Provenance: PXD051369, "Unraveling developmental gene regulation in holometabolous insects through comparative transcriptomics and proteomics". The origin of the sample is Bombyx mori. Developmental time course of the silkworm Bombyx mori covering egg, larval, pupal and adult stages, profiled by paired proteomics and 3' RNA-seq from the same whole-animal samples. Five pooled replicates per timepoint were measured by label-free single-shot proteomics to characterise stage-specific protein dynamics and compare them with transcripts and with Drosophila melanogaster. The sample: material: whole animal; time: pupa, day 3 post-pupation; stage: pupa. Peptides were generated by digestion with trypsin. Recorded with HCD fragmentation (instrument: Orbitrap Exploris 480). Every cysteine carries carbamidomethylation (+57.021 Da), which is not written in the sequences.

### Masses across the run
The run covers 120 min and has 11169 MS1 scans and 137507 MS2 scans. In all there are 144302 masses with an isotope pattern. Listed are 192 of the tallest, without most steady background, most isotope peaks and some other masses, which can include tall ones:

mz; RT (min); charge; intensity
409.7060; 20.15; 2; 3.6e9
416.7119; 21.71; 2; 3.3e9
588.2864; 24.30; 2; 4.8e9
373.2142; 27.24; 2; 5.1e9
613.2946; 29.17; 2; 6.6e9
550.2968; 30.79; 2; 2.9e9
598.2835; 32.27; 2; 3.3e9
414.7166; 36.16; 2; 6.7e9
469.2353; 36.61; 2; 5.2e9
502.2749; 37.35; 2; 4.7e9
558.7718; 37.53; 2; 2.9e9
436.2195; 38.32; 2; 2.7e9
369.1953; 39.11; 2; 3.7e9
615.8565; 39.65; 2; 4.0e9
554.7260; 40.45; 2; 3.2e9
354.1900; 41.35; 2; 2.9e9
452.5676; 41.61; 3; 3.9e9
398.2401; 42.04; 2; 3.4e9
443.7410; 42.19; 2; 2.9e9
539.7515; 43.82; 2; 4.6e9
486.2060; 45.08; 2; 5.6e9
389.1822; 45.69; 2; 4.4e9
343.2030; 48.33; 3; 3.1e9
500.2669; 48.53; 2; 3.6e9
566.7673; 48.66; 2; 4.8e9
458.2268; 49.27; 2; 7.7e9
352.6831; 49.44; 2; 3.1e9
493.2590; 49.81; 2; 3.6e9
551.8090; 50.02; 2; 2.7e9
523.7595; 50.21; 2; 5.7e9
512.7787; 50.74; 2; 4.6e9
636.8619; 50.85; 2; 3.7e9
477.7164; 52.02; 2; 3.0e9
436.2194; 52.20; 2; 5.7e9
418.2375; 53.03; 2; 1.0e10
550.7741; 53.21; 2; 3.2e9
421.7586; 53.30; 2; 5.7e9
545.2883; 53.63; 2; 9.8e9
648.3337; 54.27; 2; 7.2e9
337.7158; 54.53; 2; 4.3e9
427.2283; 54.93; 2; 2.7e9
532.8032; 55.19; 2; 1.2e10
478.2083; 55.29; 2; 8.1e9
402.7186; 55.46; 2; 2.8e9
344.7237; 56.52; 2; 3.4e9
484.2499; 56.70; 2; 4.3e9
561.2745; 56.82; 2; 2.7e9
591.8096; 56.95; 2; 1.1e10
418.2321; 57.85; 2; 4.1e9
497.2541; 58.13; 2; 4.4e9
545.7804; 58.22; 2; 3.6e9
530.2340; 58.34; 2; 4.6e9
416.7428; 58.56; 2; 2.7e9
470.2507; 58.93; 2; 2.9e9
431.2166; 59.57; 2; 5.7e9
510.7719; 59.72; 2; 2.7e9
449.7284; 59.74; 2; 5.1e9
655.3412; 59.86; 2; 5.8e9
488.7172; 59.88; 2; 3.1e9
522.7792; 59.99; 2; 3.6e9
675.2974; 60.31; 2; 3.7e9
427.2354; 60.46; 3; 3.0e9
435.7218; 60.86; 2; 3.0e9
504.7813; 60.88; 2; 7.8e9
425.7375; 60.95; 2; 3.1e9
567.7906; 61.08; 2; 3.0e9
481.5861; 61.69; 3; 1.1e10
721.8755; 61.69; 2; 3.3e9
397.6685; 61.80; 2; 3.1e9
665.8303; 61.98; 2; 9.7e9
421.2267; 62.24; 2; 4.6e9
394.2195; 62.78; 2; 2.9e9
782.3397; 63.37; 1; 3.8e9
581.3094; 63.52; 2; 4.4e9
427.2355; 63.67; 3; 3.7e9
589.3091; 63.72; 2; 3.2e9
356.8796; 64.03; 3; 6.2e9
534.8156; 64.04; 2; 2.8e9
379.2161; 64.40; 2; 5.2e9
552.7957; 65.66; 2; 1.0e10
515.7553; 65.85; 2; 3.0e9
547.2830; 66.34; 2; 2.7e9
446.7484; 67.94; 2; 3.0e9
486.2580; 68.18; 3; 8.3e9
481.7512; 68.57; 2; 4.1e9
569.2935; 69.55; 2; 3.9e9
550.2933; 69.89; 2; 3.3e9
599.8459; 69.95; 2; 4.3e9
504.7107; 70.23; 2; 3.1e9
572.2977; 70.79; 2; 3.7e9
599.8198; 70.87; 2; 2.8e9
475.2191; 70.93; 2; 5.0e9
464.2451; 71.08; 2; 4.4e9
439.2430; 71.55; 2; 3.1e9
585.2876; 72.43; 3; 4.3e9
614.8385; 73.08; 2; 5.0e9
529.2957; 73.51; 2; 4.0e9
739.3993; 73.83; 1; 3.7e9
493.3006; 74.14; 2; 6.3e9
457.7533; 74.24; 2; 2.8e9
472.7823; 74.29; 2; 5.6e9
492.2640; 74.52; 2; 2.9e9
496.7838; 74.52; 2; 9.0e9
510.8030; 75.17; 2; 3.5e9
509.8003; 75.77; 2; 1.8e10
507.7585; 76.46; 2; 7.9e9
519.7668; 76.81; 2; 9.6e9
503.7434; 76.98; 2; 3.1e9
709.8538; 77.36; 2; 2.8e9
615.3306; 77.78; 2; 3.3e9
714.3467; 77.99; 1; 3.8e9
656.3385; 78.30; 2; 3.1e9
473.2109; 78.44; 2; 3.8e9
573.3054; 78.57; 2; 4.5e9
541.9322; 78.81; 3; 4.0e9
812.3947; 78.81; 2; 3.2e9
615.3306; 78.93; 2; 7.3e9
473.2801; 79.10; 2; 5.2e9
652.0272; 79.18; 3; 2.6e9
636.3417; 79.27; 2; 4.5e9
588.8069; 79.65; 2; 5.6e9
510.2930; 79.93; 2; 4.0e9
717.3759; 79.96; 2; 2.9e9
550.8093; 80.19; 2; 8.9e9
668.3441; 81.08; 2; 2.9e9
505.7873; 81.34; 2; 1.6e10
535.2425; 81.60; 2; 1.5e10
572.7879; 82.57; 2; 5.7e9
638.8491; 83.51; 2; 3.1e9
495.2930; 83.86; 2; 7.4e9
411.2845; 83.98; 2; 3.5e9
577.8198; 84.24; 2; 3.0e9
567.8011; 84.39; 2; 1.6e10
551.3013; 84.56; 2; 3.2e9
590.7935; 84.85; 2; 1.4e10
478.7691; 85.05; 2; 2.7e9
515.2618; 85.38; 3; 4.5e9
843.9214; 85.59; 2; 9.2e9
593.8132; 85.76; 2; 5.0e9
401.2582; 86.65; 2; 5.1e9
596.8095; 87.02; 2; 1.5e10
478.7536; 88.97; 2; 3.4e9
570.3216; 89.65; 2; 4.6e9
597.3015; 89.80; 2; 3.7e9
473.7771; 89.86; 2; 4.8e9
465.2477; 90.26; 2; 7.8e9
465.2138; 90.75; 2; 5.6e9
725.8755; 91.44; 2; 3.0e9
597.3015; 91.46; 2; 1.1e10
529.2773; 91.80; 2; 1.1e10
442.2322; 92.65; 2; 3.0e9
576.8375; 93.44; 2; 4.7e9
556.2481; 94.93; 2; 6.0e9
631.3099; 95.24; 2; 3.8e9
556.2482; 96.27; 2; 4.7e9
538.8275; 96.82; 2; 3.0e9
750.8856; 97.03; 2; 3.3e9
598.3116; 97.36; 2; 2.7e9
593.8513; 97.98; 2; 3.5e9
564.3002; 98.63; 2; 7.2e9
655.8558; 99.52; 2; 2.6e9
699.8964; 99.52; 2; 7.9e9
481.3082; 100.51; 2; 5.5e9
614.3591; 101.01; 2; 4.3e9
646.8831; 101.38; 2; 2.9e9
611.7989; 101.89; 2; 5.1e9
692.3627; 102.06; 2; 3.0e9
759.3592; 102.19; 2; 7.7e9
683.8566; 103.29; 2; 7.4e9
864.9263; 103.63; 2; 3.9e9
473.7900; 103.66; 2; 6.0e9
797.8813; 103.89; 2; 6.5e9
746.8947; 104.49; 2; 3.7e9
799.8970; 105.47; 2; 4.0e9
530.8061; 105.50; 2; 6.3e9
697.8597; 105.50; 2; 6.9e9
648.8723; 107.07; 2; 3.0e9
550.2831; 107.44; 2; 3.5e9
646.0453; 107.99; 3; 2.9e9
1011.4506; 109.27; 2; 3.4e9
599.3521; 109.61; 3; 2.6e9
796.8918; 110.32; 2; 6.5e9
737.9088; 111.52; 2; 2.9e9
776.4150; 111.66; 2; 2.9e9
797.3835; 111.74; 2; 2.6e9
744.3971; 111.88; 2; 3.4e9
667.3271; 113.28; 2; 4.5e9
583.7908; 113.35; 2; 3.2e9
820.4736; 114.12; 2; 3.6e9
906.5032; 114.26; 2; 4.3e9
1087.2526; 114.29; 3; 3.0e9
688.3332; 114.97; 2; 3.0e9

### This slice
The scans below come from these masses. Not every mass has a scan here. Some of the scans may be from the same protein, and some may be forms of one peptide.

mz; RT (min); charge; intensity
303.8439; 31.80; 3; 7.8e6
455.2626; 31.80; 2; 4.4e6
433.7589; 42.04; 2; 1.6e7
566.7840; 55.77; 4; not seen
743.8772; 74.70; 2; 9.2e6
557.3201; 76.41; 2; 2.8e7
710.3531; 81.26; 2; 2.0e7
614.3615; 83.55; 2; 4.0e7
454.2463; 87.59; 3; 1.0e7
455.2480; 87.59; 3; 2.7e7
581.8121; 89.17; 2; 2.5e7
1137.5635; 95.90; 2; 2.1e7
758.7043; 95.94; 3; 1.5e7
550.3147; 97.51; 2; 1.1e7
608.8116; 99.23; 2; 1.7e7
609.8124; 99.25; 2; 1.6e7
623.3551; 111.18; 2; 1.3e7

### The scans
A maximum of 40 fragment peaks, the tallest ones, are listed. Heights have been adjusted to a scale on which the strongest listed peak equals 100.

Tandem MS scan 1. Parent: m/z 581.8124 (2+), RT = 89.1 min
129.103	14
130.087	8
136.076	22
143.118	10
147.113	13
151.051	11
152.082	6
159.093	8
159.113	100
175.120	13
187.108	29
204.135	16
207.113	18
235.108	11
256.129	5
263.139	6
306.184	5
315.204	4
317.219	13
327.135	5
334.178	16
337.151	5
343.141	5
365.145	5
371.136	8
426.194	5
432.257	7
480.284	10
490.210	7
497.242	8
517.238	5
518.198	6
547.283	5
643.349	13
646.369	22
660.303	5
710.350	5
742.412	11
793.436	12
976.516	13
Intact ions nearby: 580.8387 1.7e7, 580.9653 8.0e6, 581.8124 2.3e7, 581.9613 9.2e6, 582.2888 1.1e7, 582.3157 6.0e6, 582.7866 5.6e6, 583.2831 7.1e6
Peptide call: SVSFVYYIGK (high)
Assignments: 129.103 y1-18, 130.087 y1-17, 136.076 immonium Y, 147.113 y1, 159.113 a2, 187.108 b2, 204.135 y2, 207.113 int. SF-28, 235.108 int. SF, 256.129 b3-18, 263.139 int. VY, 317.219 y3, 327.135 int. YY, 334.178 int. VSF, 480.284 y4, 497.242 int. SFVY, 643.349 y5, 742.412 y6, 976.516 y8

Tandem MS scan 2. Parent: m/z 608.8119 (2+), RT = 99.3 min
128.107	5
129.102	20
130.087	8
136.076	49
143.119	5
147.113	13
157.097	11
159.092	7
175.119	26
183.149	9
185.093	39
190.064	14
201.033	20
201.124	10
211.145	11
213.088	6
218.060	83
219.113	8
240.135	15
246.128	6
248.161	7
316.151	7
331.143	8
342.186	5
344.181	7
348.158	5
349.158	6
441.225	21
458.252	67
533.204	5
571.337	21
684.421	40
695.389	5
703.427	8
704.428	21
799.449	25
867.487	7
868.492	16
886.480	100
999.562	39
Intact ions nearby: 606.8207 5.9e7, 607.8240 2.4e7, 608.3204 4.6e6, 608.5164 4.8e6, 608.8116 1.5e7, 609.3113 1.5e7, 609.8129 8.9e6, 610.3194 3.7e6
Peptide call: GCISDIIPWR (high)
Assignments: 159.092 immonium W, 175.119 y1, 183.149 int. IP-28, 190.064 a2, 201.124 int. IS, 211.145 int. IP, 218.060 b2, 316.151 int. ISD, 331.143 b3, 441.225 y3-17, 458.252 y3, 533.204 b5, 571.337 y4, 684.421 y5, 799.449 y6, 886.480 y7, 999.562 y8

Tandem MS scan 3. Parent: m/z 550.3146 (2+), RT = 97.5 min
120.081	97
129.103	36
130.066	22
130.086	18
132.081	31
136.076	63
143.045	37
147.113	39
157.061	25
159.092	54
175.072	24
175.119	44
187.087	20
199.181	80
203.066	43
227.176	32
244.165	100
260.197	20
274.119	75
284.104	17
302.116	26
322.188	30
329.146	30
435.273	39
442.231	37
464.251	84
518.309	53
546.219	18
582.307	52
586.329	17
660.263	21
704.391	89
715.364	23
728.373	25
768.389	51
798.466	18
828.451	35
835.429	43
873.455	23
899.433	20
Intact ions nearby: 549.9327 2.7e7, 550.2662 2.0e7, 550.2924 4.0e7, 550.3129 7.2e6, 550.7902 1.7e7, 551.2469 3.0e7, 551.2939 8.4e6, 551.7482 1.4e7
Peptide call: LIFYVPGYK (fairly high)
Assignments: 120.081 immonium F, 129.103 y1-18, 130.086 y1-17, 136.076 immonium Y, 147.113 y1, 199.181 a2, 227.176 b2, 464.251 y4, 873.455 y7
Probably mixed in: SDMWM[+15.9949]IFR (2+), giving 175.119 y1, 203.066 b2, 322.188 y2, 435.273 y3, 582.307 y4, 768.389 y5, 899.433 y6

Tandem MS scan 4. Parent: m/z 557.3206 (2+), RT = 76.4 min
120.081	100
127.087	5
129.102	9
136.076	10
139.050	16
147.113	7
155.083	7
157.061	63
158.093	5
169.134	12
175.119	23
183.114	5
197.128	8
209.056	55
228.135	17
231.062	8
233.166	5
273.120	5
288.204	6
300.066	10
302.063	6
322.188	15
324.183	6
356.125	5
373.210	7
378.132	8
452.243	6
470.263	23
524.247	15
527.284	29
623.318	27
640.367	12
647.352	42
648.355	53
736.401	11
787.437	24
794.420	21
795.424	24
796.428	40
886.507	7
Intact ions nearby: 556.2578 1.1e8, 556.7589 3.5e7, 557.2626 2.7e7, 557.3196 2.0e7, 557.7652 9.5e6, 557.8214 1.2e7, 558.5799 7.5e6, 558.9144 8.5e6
Peptide call: AGVVFIGPPEK (high)
Assignments: 120.081 immonium F, 129.102 y1-18, 147.113 y1, 228.135 b3, 373.210 y3, 470.263 y4, 527.284 y5, 640.367 y6, 787.437 y7, 886.507 y8

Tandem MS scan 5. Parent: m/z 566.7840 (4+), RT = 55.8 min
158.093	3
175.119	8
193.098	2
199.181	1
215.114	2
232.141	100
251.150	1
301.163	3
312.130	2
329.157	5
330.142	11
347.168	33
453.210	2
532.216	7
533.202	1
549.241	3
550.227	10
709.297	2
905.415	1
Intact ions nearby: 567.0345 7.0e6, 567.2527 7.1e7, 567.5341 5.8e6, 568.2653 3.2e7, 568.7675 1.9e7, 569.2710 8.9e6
Peptide call: unassigned

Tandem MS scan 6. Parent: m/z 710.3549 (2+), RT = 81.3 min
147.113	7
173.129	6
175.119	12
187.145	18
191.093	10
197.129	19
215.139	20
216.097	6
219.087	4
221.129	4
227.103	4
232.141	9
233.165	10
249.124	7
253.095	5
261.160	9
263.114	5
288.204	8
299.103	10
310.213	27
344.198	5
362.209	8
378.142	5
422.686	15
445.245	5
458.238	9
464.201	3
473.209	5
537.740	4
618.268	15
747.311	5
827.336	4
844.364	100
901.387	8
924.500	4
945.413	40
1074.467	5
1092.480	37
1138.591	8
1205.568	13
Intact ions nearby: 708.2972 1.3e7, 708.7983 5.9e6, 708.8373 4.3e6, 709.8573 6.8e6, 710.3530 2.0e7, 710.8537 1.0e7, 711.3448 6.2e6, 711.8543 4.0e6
Peptide call: LTLFTPECPEGR (high)
Assignments: 175.119 y1, 187.145 a2, 197.129 b2-18, 215.139 b2, 221.129 int. FT-28, 227.103 int. PE, 232.141 y2, 233.165 int. LF-28, 249.124 int. FT, 261.160 int. LF, 310.213 b3-18, 344.198 int. TLF-18, 362.209 int. TLF, 422.686 y7^2, 458.238 y4, 464.201 y8-18^2, 473.209 y8^2, 537.740 y9-18^2, 618.268 y5, 747.311 y6, 827.336 y7-17, 844.364 y7, 945.413 y8, 1074.467 y9-18, 1092.480 y9, 1205.568 y10

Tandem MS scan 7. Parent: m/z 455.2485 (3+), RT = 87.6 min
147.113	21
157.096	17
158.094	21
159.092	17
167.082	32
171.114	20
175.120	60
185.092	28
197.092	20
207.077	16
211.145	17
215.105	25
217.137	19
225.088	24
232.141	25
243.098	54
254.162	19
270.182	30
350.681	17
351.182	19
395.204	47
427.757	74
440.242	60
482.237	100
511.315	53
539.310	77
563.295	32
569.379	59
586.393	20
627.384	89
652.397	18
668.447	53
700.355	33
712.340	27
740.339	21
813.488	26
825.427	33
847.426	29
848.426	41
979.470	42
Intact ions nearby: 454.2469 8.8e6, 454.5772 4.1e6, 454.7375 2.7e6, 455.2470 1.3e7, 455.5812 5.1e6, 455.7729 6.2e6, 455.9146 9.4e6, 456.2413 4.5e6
Peptide call: IGVIMFHSFGPR isolated at M+3 (high)
Assignments: 158.094 y1-17, 171.114 b2, 175.120 y1, 254.162 y2-18, 270.182 b3, 350.681 y6^2, 351.182 y6^2 13C, 563.295 y5, 700.355 y6, 847.426 y7, 848.426 y7 13C

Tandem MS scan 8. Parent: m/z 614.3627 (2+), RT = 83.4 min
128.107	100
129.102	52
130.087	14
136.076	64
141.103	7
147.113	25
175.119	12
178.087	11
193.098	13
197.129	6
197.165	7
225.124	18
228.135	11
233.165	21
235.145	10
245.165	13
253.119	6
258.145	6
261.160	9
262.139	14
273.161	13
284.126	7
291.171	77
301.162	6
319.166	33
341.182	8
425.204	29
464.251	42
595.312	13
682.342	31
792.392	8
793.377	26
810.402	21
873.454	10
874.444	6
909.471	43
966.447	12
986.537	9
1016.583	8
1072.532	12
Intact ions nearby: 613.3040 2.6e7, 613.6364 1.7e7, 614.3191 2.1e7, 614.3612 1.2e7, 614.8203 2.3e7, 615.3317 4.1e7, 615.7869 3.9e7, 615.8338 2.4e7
Compared with scan 3, the neutral mass is about 128.10 Da heavier. The peaks in common include that scan's y1, y4 and y7.
Peptide call: KLIFYVPGYK (fairly high)
Assignments: 129.102 y1-18, 130.087 y1-17, 136.076 immonium Y, 147.113 y1, 464.251 y4, 873.454 y7, 986.537 y8

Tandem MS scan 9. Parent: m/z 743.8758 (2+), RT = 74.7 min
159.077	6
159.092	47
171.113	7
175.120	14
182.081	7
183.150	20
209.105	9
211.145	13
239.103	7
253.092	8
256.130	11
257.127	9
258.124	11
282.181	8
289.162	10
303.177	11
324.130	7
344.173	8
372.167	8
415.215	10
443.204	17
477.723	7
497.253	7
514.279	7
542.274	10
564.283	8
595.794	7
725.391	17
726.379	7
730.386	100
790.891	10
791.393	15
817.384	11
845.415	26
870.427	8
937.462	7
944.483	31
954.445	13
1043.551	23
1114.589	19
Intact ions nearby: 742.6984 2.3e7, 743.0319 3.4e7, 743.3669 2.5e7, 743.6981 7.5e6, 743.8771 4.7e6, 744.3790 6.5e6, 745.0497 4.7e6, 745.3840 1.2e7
Peptide call: GGAWAVVDPSVNSAR isolated at M+1 (fairly high)
Assignments: 159.077 int. SA, 159.092 immonium W, 171.113 int. AV, 175.120 y1, 258.124 int. AW, 344.173 a4, 372.167 b4, 443.204 b5, 514.279 a6, 542.274 b6, 730.386 y7, 845.415 y8, 944.483 y9, 1043.551 y10, 1114.589 y11

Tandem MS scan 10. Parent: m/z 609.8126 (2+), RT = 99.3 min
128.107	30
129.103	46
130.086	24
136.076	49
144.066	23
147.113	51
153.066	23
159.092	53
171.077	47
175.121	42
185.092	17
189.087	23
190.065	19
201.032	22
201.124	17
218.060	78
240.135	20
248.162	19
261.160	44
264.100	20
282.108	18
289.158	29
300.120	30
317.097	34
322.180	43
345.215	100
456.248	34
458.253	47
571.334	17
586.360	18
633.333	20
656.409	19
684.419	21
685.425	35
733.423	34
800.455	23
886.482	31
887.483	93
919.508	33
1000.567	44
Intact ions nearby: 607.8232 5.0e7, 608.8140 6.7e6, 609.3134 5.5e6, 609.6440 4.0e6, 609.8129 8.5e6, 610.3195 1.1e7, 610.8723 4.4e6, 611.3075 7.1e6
Peptide call: GCISDIIPWR isolated at M+2 (high)
Assignments: 159.092 immonium W, 175.121 y1, 190.065 a2, 218.060 b2, 458.253 y3, 571.334 y4, 684.419 y5, 685.425 y5 13C, 886.482 y7, 887.483 y7 13C

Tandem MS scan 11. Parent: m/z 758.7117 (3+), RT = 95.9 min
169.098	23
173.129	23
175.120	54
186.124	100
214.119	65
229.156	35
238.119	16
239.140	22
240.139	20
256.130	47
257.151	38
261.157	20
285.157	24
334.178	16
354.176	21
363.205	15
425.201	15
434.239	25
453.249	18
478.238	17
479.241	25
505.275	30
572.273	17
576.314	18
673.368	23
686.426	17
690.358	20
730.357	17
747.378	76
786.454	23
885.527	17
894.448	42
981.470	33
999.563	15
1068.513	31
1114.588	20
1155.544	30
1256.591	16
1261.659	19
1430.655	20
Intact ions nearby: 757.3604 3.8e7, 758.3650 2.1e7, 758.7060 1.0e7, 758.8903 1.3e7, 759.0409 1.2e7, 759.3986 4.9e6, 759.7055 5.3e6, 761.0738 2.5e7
Peptide call: ATGIDPAGPCFSNSLIQEQIR (low)
Assignments: 175.120 y1, 673.368 y5, 786.454 y6

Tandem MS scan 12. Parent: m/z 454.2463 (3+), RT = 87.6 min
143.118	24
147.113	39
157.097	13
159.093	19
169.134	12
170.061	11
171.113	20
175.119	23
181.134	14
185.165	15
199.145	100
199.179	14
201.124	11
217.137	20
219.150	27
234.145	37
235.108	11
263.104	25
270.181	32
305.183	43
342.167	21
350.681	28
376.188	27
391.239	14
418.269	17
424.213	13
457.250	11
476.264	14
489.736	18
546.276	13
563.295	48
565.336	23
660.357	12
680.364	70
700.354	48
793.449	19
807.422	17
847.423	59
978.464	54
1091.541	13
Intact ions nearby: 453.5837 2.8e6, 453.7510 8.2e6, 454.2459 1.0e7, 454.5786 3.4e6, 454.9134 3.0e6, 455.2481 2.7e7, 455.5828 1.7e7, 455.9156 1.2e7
Peptide call: IGVIMFHSFGPR (high)
Assignments: 143.118 a2, 157.097 int. GV, 171.113 b2, 175.119 y1, 235.108 int. SF, 270.181 b3, 342.167 y6-17^2, 350.681 y6^2, 424.213 y7^2, 476.264 y4, 489.736 y8^2, 546.276 y9^2, 563.295 y5, 700.354 y6, 847.423 y7, 978.464 y8, 1091.541 y9

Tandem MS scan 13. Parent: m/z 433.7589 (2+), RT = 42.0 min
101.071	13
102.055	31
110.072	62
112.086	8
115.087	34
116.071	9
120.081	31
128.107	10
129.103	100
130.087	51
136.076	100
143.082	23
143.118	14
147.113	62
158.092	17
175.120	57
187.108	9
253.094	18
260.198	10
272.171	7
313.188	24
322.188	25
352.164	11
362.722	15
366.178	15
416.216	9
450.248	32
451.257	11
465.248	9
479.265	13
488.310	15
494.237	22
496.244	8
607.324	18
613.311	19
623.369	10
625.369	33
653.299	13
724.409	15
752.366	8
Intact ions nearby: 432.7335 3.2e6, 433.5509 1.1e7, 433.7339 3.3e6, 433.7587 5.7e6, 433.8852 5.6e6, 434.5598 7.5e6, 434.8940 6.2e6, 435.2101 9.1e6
Peptide call: AAVHDLLK (high)
Assignments: 110.072 immonium H, 115.087 a2, 129.103 y1-18, 130.087 y1-17, 143.082 b2, 147.113 y1, 260.198 y2, 313.188 y5^2, 352.164 int. VHD, 362.722 y6^2, 366.178 int. HDL, 465.248 int. VHDL, 479.265 int. HDLL, 488.310 y4, 494.237 b5, 607.324 b6, 625.369 y5

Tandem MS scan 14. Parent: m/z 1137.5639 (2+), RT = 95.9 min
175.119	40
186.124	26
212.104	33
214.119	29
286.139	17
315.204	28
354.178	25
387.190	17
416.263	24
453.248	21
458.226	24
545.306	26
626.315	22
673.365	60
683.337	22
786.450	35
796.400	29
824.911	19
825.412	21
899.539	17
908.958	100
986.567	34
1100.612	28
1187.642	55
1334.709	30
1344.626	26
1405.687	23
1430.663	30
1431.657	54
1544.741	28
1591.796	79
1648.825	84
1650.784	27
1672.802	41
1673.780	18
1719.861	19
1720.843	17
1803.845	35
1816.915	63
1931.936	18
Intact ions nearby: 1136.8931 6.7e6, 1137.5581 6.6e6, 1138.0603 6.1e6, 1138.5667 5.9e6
Peptide call: ATGIDPAGPCFSNSLIQEQIR (high)
Assignments: 175.119 y1, 212.104 b3-18, 286.139 int. GID, 387.190 int. TGID, 416.263 y3, 458.226 b5, 545.306 y4, 626.315 b7, 673.365 y5, 683.337 b8, 786.450 y6, 796.400 y13^2, 824.911 y14^2, 825.412 y14^2 13C, 899.539 y7, 908.958 y16^2, 986.567 y8, 1100.612 y9, 1187.642 y10, 1334.709 y11, 1591.796 y13, 1648.825 y14, 1719.861 y15, 1816.915 y16, 1931.936 y17

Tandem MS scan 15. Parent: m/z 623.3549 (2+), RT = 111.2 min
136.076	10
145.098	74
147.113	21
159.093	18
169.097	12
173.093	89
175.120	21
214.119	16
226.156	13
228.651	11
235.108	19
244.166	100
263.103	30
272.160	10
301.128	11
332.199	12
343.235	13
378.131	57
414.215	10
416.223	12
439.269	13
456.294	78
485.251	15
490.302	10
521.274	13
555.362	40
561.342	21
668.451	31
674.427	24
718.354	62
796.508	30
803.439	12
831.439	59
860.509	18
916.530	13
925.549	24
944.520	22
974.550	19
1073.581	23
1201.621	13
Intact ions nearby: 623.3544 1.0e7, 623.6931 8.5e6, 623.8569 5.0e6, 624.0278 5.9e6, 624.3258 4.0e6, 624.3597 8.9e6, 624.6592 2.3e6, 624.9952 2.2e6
Peptide call: TAVNWLAFVPK (high)
Assignments: 145.098 a2, 147.113 y1, 159.093 immonium W, 173.093 b2, 226.156 y2-18, 244.166 y2, 272.160 b3, 332.199 int. LAF, 343.235 y3, 414.215 int. NWL, 485.251 int. NWLA, 490.302 y4, 561.342 y5, 674.427 y6, 860.509 y7, 974.550 y8
Probably mixed in: TRYPAELLEQLVPAIR (3+), giving 175.120 y1, 456.294 y4, 555.362 y5, 668.451 y6, 718.354 b6, 796.508 y7, 831.439 b7, 925.549 y8, 944.520 b8, 1201.621 b10

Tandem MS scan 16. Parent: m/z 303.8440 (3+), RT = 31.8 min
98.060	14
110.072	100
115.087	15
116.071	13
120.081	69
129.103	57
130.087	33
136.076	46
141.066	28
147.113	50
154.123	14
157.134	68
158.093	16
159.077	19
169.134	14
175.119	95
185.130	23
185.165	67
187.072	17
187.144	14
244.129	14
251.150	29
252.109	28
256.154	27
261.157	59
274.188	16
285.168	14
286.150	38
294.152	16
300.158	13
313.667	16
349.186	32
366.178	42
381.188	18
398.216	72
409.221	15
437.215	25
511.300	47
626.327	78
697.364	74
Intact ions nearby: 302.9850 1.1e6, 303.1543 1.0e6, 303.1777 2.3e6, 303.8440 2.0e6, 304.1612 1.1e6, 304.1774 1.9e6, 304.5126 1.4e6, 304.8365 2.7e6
Peptide call: VLADLHNK (high)
Assignments: 110.072 immonium H, 129.103 y1-18, 130.087 y1-17, 147.113 y1, 157.134 int. LA-28, 159.077 int. AD-28, 185.130 int. LA, 185.165 a2, 187.072 int. AD, 244.129 y2-17, 251.150 int. LH, 252.109 int. HN, 256.154 y4^2, 261.157 y2, 300.158 int. LAD, 313.667 y5^2, 349.186 y6^2, 366.178 int. DLH, 381.188 y3-17, 398.216 y3, 437.215 int. ADLH, 511.300 y4, 626.327 y5, 697.364 y6

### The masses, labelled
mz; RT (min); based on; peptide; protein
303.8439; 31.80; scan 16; VLADLHNK; Lipase domain-containing protein (A0A8R1WH84)
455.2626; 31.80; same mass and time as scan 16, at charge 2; VLADLHNK; Lipase domain-containing protein (A0A8R1WH84)
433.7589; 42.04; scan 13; AAVHDLLK; Acetyl-CoA carboxylase (A0A8R2C8L4)
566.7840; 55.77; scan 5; unlabelled; -
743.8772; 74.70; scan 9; GGAWAVVDPSVNSAR isolated at M+1; Acetyl-CoA carboxylase (A0A8R2C8L4)
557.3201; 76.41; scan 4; AGVVFIGPPEK; Acetyl-CoA carboxylase (A0A8R2C8L4)
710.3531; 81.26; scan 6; LTLFTPECPEGR; Acetyl-CoA carboxylase (A0A8R2C8L4)
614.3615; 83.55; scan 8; KLIFYVPGYK; Lipase domain-containing protein (A0A8R1WH84)
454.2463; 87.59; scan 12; IGVIMFHSFGPR; Acetyl-CoA carboxylase (A0A8R2C8L4)
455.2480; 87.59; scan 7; IGVIMFHSFGPR isolated at M+3; Acetyl-CoA carboxylase (A0A8R2C8L4)
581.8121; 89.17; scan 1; SVSFVYYIGK; Lipase domain-containing protein (A0A8R1WH84)
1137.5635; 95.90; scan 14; ATGIDPAGPCFSNSLIQEQIR; Lipase domain-containing protein (A0A8R1WH84)
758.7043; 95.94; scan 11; ATGIDPAGPCFSNSLIQEQIR (uncertain); Lipase domain-containing protein (A0A8R1WH84), if the peptide is right
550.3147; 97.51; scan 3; LIFYVPGYK; Lipase domain-containing protein (A0A8R1WH84)
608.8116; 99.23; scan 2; GCISDIIPWR; Acetyl-CoA carboxylase (A0A8R2C8L4)
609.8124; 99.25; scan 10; GCISDIIPWR isolated at M+2; Acetyl-CoA carboxylase (A0A8R2C8L4)
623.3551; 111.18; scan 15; TAVNWLAFVPK; Acetyl-CoA carboxylase (A0A8R2C8L4)

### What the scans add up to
- Scans 1, 3, 8, 14 and 16: 5 peptides of Lipase domain-containing protein (A0A8R1WH84). These scans cover residues 98-107, 152-161, 166-173 and 210-230 of its 351 residues. Scan 11 may belong here too.
- Scans 2, 4, 6, 7, 9, 10, 12, 13 and 15: 7 peptides of Acetyl-CoA carboxylase (A0A8R2C8L4). These scans cover residues 271-281, 1026-1033, 1592-1603, 1704-1715, 1934-1944, 2123-2137 and 2267-2276 of its 2400 residues.